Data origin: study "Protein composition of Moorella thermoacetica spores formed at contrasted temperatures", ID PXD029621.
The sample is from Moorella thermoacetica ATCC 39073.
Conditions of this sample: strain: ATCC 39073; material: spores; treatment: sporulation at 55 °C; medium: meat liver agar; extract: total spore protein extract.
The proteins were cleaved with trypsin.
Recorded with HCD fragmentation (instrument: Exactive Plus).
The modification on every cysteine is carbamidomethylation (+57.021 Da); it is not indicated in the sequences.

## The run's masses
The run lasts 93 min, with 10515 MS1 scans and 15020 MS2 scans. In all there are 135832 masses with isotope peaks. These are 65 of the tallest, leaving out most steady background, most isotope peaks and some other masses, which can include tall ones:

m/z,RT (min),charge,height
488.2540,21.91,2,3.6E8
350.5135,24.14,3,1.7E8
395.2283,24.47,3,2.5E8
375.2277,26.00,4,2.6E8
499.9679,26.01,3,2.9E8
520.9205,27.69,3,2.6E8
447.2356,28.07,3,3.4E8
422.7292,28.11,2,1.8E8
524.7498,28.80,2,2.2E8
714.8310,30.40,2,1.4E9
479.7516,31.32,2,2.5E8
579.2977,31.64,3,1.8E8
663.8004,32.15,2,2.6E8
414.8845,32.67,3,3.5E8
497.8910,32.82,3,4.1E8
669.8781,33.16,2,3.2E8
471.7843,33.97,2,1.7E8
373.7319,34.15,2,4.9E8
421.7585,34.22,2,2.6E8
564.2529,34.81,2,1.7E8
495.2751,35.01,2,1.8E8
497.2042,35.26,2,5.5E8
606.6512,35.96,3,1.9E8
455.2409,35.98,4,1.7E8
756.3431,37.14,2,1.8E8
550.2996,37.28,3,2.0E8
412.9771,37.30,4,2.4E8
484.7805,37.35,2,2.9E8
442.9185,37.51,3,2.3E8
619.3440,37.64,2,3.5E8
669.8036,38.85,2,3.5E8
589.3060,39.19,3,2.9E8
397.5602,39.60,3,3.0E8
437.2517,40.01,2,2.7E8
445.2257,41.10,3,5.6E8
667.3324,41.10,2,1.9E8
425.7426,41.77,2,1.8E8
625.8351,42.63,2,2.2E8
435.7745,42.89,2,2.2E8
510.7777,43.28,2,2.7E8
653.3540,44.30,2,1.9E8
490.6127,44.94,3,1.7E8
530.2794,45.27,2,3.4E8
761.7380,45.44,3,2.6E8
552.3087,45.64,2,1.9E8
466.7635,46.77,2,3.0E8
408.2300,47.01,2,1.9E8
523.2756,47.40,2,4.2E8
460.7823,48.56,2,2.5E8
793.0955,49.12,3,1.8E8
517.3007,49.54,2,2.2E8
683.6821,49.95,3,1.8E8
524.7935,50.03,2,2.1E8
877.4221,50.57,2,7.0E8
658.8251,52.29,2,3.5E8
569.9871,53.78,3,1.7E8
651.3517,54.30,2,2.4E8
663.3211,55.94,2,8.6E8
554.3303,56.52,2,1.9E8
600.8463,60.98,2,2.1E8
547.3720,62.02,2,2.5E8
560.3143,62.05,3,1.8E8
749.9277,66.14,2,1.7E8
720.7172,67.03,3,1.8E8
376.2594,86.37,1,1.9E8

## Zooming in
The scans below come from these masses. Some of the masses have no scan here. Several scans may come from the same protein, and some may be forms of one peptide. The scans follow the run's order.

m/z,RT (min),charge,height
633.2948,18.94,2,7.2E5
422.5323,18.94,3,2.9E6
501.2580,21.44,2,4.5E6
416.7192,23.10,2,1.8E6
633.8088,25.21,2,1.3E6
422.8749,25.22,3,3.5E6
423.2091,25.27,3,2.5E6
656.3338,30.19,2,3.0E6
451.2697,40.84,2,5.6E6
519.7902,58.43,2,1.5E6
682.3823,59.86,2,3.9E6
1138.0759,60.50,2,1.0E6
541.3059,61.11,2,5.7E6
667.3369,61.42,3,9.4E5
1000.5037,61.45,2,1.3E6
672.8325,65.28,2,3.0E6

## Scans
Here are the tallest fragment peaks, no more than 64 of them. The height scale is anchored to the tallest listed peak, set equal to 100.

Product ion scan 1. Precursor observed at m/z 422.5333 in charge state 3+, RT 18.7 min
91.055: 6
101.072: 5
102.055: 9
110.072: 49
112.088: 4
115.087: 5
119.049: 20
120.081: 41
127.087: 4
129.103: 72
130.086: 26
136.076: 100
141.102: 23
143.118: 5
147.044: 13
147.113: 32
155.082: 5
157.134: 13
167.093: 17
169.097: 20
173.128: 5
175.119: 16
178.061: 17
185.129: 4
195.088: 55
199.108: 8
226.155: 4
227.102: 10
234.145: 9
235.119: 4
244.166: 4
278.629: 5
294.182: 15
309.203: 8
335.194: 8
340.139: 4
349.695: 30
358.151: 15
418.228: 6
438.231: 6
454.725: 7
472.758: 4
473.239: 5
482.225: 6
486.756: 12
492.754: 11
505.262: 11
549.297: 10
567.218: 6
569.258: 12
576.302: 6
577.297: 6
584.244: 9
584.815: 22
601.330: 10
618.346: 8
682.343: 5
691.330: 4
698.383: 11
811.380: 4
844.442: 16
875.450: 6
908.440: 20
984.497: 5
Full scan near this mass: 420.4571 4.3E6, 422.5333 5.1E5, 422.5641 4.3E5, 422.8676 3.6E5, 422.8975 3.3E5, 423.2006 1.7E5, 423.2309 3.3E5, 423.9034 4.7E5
Labelled peaks: imm E (102.055) | imm H (110.072) | y1-18 (129.103) | y1-17 (130.086) | imm Y (136.076) | y1 (147.113) | y2 (234.145) | y3 (335.194) | b3-18 (340.139) | b3 (358.151) | y4-64 (418.228) | y8(2+) (454.725) | y4 (482.225) | y5-64 (505.262) | y5 (569.258) | b5 (584.244) | y6-64 (618.346) | y6 (682.343) | y7 (811.380) | y8-64 (844.442) | y8 (908.440)
Plausible peptides: {"YGHPELSM[Oxidation]TSK": "99%"}

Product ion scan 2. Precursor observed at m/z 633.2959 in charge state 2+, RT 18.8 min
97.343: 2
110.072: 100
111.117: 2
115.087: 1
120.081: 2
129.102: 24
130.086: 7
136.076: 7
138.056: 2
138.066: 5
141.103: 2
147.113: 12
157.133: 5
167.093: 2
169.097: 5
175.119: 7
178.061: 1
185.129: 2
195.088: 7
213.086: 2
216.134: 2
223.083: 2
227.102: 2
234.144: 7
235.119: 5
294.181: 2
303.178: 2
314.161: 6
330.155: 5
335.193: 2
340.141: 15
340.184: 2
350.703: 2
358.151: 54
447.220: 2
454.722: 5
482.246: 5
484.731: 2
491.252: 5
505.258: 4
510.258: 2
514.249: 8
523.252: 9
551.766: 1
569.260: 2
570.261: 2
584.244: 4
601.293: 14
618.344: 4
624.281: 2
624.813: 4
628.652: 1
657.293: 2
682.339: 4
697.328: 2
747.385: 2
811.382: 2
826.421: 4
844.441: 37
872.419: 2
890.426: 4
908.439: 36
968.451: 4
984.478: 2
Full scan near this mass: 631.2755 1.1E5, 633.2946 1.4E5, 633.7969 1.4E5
The same neutral mass as scan 1, in a different charge state and at about the same time. Shared peaks include scan 1's y1, y2, y3, y5, y6, y7, y8 and y8(2+).
Labelled peaks: imm H (110.072) | y1-18 (129.102) | y1-17 (130.086) | imm Y (136.076) | y1 (147.113) | GH-28 internal (167.093) | GH internal (195.088) | y2-18 (216.134) | PE internal (227.102) | y2 (234.144) | HP internal (235.119) | a3 (330.155) | y3 (335.193) | b3-18 (340.141) | PEL internal (340.184) | b3 (358.151) | y8(2+) (454.722) | y9-64(2+) (491.252) | y5-64 (505.258) | y9-18(2+) (514.249) | y9(2+) (523.252) | y10(2+) (551.766) | y5 (569.260) | b5 (584.244) | parent-64(2+) (601.293) | y6-64 (618.344) | parent-18(2+) (624.281) | y6 (682.339) | b6 (697.328) | y7-64 (747.385) | y7 (811.382) | y8-64 (844.441) | y8-18 (890.426) | y8 (908.439) | b9-64 (968.451)
Plausible peptides: {"YGHPELSM[Oxidation]TSK": "99%"}

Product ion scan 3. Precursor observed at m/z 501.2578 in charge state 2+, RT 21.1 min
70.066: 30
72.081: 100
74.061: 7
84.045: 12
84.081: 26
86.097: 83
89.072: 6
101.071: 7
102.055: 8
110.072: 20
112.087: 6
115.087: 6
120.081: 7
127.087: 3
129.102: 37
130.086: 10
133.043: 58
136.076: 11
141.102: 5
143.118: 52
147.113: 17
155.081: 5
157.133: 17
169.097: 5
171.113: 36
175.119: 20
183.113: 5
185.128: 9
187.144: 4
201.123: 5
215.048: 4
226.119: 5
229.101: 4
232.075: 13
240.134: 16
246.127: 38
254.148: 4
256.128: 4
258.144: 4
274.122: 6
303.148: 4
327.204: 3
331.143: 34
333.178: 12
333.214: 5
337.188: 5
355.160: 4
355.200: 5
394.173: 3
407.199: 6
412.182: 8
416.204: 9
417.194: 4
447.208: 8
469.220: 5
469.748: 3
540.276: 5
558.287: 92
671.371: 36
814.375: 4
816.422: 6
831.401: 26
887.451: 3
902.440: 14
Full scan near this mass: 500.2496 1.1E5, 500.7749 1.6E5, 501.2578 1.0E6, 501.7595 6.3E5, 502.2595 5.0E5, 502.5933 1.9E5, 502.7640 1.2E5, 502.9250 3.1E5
Labelled peaks: imm P (70.066) | imm V (72.081) | imm E-18 (84.045) | imm K-17 (84.081) | imm L/I (86.097) | imm E (102.055) | GP-28 internal (127.087) | y1-18 (129.102) | y1-17 (130.086) | imm C(cam) (133.043) | PA-28 internal (141.102) | a2 (143.118) | y1 (147.113) | GP internal (155.081) | PA internal (169.097) | b2 (171.113) | GPA internal (226.119) | AC internal (232.075) | CI-28 internal (246.127) | y2-18 (258.144) | CI internal (274.122) | a3 (303.148) | b3 (331.143) | y3 (333.178) | PAGE internal (355.160) | y8-18(2+) (407.199) | y8(2+) (416.204) | y6-18 (540.276) | y6 (558.287) | y7 (671.371) | y8-17 (814.375) | y8 (831.401) | y9 (902.440)
Plausible peptides: {"VACIGPAGEK": "99%"}

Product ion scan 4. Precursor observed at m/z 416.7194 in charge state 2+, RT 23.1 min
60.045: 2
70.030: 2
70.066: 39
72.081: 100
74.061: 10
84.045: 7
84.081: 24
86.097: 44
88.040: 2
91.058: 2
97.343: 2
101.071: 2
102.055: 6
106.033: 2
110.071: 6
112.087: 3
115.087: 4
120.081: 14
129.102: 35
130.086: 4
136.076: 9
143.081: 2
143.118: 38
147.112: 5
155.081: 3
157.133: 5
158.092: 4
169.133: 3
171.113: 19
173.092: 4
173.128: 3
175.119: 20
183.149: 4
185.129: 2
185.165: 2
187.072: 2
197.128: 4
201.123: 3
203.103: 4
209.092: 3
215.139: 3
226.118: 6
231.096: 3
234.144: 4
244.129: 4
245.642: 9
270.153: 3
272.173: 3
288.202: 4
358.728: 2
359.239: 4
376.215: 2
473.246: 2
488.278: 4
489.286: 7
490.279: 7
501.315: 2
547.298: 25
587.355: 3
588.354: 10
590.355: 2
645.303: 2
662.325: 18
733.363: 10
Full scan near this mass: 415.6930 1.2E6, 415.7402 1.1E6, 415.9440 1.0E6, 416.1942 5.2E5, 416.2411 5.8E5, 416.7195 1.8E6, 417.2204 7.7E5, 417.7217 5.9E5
Labelled peaks: imm P (70.066) | imm V (72.081) | imm D (88.040) | imm R-17 (112.087) | imm F (120.081) | a2 (143.118) | GP internal (155.081) | y1-17 (158.092) | b2 (171.113) | y1 (175.119) | AD internal (187.072) | GPA internal (226.118) | y4(2+) (245.642) | y4-17 (473.246) | y4 (490.279) | y5 (547.298) | y6-17 (645.303) | y6 (662.325) | y7 (733.363)
Plausible peptides: {"VADGPAFR": "99%"}

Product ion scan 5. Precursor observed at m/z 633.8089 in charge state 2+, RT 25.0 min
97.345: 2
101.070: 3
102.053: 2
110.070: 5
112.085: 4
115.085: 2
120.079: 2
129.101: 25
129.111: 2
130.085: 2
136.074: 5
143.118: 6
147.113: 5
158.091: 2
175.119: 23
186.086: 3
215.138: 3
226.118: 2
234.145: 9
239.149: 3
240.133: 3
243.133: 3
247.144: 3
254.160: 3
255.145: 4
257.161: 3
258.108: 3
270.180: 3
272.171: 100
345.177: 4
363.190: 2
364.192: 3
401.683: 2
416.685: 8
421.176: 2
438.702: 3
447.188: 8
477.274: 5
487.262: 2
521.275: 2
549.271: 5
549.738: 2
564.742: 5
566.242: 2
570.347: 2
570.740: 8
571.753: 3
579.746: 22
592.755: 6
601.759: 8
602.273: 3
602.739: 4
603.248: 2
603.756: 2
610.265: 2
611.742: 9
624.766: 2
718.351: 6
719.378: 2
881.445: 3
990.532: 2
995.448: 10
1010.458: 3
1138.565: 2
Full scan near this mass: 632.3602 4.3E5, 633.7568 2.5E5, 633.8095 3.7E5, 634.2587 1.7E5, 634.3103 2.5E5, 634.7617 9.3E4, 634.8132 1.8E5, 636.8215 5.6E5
Labelled peaks: imm Q (101.070) | imm E (102.053) | imm R-17 (112.085) | imm Y (136.074) | y1-17 (158.091) | y1 (175.119) | b2-18 (239.149) | b2-17 (240.133) | y2-18 (254.160) | y2-17 (255.145) | b2 (257.161) | QE internal (258.108) | y2 (272.171) | PAYD internal (447.188) | a4 (521.275) | b4 (549.271) | y6 (718.351) | b8 (995.448) | y8 (1010.458)
Plausible peptides: {"KQEYPAYDPR": "90%"}

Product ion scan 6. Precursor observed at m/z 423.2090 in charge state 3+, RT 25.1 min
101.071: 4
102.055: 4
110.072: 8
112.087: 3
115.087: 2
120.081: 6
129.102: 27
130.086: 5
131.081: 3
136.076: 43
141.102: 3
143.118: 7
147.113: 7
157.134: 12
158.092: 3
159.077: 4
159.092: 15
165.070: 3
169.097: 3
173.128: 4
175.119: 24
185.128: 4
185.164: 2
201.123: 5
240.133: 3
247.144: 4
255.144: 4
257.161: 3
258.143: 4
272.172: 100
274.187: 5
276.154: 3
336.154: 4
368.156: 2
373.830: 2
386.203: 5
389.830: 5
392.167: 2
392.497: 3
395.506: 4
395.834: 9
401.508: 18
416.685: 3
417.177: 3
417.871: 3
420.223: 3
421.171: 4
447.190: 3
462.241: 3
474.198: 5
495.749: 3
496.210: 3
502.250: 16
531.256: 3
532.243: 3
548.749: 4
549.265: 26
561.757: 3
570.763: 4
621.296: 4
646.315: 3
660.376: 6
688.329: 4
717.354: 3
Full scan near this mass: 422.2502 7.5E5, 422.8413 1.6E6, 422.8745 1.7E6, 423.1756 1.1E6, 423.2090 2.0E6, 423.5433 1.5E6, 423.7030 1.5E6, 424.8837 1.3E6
Labelled peaks: imm Q (101.071) | imm E (102.055) | imm R-17 (112.087) | b2-18(2+) (120.081) | imm Y (136.076) | PA-28 internal (141.102) | y1-17 (158.092) | PA internal (169.097) | y1 (175.119) | b2-17 (240.133) | y2-17 (255.144) | b2 (257.161) | y2 (272.172) | b3 (386.203) | QEY internal (421.171) | PAYD internal (447.190) | b4-18 (531.256) | b4-17 (532.243) | b4 (549.265) | y5 (621.296) | b5 (646.315) | b6 (717.354)
Plausible peptides: {"KQEYPAYDPR with an M+1 precursor": "99%"}

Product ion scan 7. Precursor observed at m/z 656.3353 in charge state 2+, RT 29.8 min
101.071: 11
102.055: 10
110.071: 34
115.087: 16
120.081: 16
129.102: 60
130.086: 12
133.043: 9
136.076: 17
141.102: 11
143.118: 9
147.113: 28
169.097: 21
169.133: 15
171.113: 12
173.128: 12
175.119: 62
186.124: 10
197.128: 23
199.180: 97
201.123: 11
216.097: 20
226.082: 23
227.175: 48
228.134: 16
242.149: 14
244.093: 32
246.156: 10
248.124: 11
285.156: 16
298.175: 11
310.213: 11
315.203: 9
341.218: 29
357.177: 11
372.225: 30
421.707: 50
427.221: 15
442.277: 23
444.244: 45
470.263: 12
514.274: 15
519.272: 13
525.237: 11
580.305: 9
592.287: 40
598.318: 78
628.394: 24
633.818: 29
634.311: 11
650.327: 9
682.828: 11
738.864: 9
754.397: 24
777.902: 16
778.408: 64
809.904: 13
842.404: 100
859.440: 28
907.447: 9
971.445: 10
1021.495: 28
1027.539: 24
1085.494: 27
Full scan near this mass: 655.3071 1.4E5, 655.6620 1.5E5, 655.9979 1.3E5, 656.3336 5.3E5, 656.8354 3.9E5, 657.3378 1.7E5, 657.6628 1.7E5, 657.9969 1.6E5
Labelled peaks: imm E (102.055) | y1-18 (129.102) | y1-17 (130.086) | y1 (147.113) | a2 (199.180) | y2-17 (201.123) | b2 (227.175) | y3-17 (298.175) | y3 (315.203) | b3 (341.218) | LNE internal (357.177) | y4 (372.225) | y8(2+) (421.707) | b4 (470.263) | y6-18 (580.305) | y6 (598.318) | y8-64 (778.408) | y8 (842.404) | y9-64 (907.447) | y9 (971.445) | y10-64 (1021.495) | y10 (1085.494)
Plausible peptides: {"LLNEPM[Oxidation]PEGPAK": "99%"}

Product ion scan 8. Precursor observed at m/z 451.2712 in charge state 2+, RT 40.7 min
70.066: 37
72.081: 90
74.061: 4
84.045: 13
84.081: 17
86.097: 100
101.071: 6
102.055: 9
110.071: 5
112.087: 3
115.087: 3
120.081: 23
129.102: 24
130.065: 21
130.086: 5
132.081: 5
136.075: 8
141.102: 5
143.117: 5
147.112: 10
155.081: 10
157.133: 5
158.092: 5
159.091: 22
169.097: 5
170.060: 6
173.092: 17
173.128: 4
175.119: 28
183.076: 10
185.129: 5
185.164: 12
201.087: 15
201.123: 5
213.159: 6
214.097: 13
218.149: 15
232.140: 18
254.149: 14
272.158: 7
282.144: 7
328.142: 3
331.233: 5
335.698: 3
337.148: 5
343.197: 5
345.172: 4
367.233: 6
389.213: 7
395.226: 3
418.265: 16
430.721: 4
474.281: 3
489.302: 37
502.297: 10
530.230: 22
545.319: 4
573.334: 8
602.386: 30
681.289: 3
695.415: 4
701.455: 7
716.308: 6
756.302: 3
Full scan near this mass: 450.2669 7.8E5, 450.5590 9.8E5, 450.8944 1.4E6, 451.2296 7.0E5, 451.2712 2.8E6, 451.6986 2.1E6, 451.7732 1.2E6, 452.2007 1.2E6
Labelled peaks: imm V (72.081) | imm E-18 (84.045) | imm K-17 (84.081) | imm L/I (86.097) | a1 (102.055) | y1-18 (129.102) | y1-17 (130.086) | y1 (147.112) | LA-28 internal (157.133) | a2 (173.092) | b2-18 (183.076) | LA internal (185.129) | VL-28 internal (185.164) | b2 (201.087) | y2-17 (201.123) | VL internal (213.159) | y2 (218.149) | a3 (272.158) | b3-18 (282.144) | y3 (331.233) | ASLA internal (343.197) | b4-18 (395.226) | y4 (418.265) | y5 (489.302) | y6 (602.386) | y7 (701.455)
Plausible peptides: {"EAVLASLAK": "99%"}

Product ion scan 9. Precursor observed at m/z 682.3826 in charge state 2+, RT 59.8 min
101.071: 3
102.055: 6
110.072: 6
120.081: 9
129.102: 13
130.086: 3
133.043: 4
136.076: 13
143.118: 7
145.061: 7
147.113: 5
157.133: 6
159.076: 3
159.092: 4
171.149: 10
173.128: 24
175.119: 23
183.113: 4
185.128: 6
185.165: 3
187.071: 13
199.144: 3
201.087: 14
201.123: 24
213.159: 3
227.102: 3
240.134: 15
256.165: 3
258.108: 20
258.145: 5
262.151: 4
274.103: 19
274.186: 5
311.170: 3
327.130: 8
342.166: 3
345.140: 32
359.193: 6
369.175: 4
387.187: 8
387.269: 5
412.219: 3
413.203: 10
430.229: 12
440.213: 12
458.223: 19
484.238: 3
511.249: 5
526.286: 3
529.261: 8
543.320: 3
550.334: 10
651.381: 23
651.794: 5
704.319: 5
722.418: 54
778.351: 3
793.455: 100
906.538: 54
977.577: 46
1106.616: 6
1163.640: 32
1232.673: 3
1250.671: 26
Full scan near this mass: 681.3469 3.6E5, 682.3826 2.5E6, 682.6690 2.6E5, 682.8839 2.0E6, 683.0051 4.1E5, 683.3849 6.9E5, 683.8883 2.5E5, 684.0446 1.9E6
Labelled peaks: imm E (102.055) | imm Y (136.076) | SG internal (145.061) | AL-28 internal (157.133) | GE-28 internal (159.076) | a2 (173.128) | y1 (175.119) | b2-18 (183.113) | AL internal (185.128) | LV-28 internal (185.165) | GE internal (187.071) | EA internal (201.087) | b2 (201.123) | LV internal (213.159) | b3-18 (240.134) | ALA internal (256.165) | GEA internal (258.108) | b3 (258.145) | SGE internal (274.103) | y2 (274.186) | SGEA internal (345.140) | a4 (359.193) | b4-18 (369.175) | b4 (387.187) | y3 (387.269) | a5 (430.229) | b5-18 (440.213) | b5 (458.223) | y4 (550.334) | y5 (651.381) | y6 (722.418) | y7 (793.455) | y8 (906.538) | y9 (977.577) | y10 (1106.616) | y11 (1163.640) | y12 (1250.671)
Plausible peptides: {"ISGEALAATYLVR": "99%"}

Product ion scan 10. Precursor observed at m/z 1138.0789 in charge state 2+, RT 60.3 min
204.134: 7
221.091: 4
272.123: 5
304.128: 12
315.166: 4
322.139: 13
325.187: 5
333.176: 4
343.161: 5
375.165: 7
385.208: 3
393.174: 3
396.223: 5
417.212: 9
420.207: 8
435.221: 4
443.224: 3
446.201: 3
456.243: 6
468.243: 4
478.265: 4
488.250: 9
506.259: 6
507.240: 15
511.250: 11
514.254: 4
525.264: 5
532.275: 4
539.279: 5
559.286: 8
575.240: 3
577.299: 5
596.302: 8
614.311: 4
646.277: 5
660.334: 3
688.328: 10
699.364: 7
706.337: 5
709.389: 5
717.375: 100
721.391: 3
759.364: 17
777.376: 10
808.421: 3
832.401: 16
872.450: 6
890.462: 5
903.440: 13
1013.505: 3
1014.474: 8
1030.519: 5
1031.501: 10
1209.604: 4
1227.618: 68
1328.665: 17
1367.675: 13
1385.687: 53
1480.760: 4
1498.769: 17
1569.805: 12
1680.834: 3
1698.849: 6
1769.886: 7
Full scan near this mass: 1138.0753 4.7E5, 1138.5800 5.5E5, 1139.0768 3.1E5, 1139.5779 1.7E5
Labelled peaks: y2 (204.134) | b2 (221.091) | AAE internal (272.123) | b3-18 (304.128) | y3-18 (315.166) | b3 (322.139) | PVQ internal (325.187) | y3 (333.176) | AAEA internal (343.161) | IAAE internal (385.208) | PVQA internal (396.223) | b4-18 (417.212) | y4 (420.207) | b4 (435.221) | a5 (478.265) | b5-18 (488.250) | b5 (506.259) | y5 (507.240) | PVQAD internal (511.250) | b6-18 (559.286) | b6 (577.299) | y12(2+) (614.311) | b7-18 (688.328) | y7-18 (699.364) | b7 (706.337) | y7 (717.375) | b8-18 (759.364) | b8 (777.376) | y8 (832.401) | b9-18 (872.450) | b9 (890.462) | y9 (903.440) | y10-17 (1014.474) | b11-18 (1030.519) | y10 (1031.501) | y12-18 (1209.604) | y12 (1227.618) | y13 (1328.665) | y14-18 (1367.675) | y14 (1385.687) | y15-18 (1480.760) | y15 (1498.769) | y16 (1569.805) | y17-18 (1680.834) | y17 (1698.849) | y18 (1769.886)
Plausible peptides: {"GYTIAAEALGTPVQADPLSSEGK": "99%"}

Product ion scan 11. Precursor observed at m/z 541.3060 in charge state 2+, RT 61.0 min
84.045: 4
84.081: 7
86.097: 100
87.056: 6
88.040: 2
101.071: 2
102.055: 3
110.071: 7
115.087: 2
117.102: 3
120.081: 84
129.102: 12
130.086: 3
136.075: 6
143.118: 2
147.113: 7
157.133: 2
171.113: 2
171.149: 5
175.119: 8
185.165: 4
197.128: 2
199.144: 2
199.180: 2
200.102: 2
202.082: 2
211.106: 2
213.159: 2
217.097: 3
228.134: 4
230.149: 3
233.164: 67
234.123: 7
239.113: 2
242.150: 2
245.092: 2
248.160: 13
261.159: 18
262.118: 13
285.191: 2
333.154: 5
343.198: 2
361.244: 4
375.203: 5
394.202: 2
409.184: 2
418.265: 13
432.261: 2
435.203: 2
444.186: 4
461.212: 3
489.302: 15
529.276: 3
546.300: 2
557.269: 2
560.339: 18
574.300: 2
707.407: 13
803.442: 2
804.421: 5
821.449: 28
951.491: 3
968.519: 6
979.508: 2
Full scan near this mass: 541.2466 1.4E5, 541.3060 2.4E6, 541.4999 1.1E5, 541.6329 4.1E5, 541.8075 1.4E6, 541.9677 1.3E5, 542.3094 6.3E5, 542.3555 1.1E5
Labelled peaks: imm K-17 (84.081) | imm L/I (86.097) | imm N (87.056) | imm F (120.081) | y1-18 (129.102) | y1-17 (130.086) | GL-28 internal (143.118) | y1 (147.113) | GL internal (171.113) | AAG internal (200.102) | y2-18 (230.149) | a2 (233.164) | FN-28 internal (234.123) | AGL internal (242.150) | y2 (248.160) | b2 (261.159) | FN internal (262.118) | NFA internal (333.154) | AGLT internal (343.198) | y3 (361.244) | b3 (375.203) | FNF internal (409.184) | y4 (418.265) | y5 (489.302) | y6 (560.339) | y7 (707.407) | y8-18 (803.442) | y8-17 (804.421) | y8 (821.449) | y9-17 (951.491) | y9 (968.519)
Plausible peptides: {"LFNFAAGLTK": "99%"}

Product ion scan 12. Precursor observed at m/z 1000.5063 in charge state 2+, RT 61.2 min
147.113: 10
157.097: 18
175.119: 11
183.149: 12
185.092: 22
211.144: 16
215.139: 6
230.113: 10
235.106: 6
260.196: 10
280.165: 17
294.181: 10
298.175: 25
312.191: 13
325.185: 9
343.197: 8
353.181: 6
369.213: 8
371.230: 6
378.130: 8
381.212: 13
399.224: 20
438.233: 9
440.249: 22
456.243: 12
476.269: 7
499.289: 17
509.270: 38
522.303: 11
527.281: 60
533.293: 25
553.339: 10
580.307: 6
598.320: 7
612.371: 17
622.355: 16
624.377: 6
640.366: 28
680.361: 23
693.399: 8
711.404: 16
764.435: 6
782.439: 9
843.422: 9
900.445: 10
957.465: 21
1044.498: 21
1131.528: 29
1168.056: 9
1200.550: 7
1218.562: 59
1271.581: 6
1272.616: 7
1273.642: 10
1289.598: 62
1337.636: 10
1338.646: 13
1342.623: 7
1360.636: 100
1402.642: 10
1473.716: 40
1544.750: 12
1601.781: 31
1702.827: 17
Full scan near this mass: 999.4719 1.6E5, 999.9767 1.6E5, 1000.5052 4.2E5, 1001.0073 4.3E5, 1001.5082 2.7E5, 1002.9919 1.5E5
Labelled peaks: y1 (147.113) | a2 (157.097) | PL-28 internal (183.149) | b2 (185.092) | PL internal (211.144) | LT internal (215.139) | TGA internal (230.113) | y2 (260.196) | b3-18 (280.165) | PLT-18 internal (294.181) | b3 (298.175) | PLT internal (312.191) | LTGA internal (343.197) | PLTG internal (369.213) | y3-18 (371.230) | b4-18 (381.212) | b4 (399.224) | b5-18 (438.233) | PLTGA internal (440.249) | b5 (456.243) | y4 (476.269) | a6 (499.289) | b6-18 (509.270) | b6 (527.281) | y5 (533.293) | a7 (612.371) | b7-18 (622.355) | b7 (640.366) | y6 (680.361) | b8 (711.404) | b9-18 (764.435) | b9 (782.439) | y7 (843.422) | y8 (900.445) | y9 (957.465) | y10 (1044.498) | y11 (1131.528) | y12-18 (1200.550) | y12 (1218.562) | y13-18 (1271.581) | y13 (1289.598) | y14-18 (1342.623) | y14 (1360.636) | y15 (1473.716) | y16 (1544.750) | y17 (1601.781) | y18 (1702.827)
Plausible peptides: {"SPLTGAIAASSSGGYFGSELK": "99%"}

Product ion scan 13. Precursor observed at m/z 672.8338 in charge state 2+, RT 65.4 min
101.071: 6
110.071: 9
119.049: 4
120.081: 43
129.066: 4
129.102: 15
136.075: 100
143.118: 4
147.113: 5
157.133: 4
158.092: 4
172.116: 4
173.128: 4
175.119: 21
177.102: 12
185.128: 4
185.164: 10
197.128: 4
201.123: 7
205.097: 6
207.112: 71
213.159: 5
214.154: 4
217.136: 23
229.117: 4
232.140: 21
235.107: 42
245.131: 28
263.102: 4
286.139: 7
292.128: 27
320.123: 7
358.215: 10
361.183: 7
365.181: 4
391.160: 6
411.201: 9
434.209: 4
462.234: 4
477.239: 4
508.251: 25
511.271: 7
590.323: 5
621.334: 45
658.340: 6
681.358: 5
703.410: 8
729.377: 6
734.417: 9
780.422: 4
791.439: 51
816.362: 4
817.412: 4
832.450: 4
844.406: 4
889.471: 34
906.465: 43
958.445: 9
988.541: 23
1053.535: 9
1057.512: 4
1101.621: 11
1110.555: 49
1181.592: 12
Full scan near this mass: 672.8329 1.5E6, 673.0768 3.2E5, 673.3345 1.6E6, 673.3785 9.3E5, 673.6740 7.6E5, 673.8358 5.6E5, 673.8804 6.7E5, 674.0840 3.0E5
Labelled peaks: AG-28 internal (101.071) | imm F (120.081) | AG internal (129.066) | imm Y (136.075) | y1-17 (158.092) | y1 (175.119) | GF-28 internal (177.102) | GF internal (205.097) | a2 (207.112) | y2 (232.140) | b2 (235.107) | FD internal (263.102) | DGI internal (286.139) | b3 (292.128) | GFD internal (320.123) | y3 (361.183) | AGFD internal (391.160) | y4 (508.251) | y5 (621.334) | y6 (734.417) | y7 (791.439) | y8 (906.465) | y9 (1053.535) | y10 (1110.555) | y11 (1181.592)
Plausible peptides: {"YAGFDGIIFEGR": "99%"}
Probably co-isolated: QLASLADVYVNDAFGAAHR (3+, m/z 673.34): y5 (511.271) | y6 (658.340) | y7 (729.377) | y8 (844.406) | y9 (958.445) | y10 (1057.512)

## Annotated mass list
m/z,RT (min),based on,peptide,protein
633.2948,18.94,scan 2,YGHPELSM[Oxidation]TSK,Aldehyde ferredoxin oxidoreductase (Q2RKJ9)
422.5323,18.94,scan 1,YGHPELSM[Oxidation]TSK,Aldehyde ferredoxin oxidoreductase (Q2RKJ9)
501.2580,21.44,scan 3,VACIGPAGEK,Aldehyde ferredoxin oxidoreductase (Q2RKJ9)
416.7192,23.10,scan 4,VADGPAFR,Aldehyde ferredoxin oxidoreductase (Q2RKJ9)
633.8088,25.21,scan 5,KQEYPAYDPR,Aldehyde ferredoxin oxidoreductase (Q2RKJ9)
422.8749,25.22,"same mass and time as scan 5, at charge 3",KQEYPAYDPR,Aldehyde ferredoxin oxidoreductase (Q2RKJ9)
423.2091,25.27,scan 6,KQEYPAYDPR with an M+1 precursor,Aldehyde ferredoxin oxidoreductase (Q2RKJ9)
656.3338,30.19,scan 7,LLNEPM[Oxidation]PEGPAK,Aldehyde ferredoxin oxidoreductase (Q2RKJ9)
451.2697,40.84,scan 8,EAVLASLAK,Aldehyde ferredoxin oxidoreductase (Q2RKJ9)
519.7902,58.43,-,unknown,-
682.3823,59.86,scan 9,ISGEALAATYLVR,Aldehyde ferredoxin oxidoreductase (Q2RKJ9)
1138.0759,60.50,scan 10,GYTIAAEALGTPVQADPLSSEGK,Aldehyde ferredoxin oxidoreductase (Q2RKJ9)
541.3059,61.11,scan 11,LFNFAAGLTK,Aldehyde ferredoxin oxidoreductase (Q2RKJ9)
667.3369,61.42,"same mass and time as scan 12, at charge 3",SPLTGAIAASSSGGYFGSELK,Aldehyde ferredoxin oxidoreductase (Q2RKJ9)
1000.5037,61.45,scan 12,SPLTGAIAASSSGGYFGSELK,Aldehyde ferredoxin oxidoreductase (Q2RKJ9)
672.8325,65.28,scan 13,YAGFDGIIFEGR,Aldehyde ferredoxin oxidoreductase (Q2RKJ9)

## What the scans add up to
- Scans 1, 2, 3, 4, 5, 6, 7, 8, 9, 10, 11, 12 and 13: 11 peptides of Aldehyde ferredoxin oxidoreductase (Moth_0722, Q2RKJ9). These scans cover residues 83-115, 159-168, 210-226, 271-283, 410-430, 451-473, 535-544 and 553-564 of its 599 residues.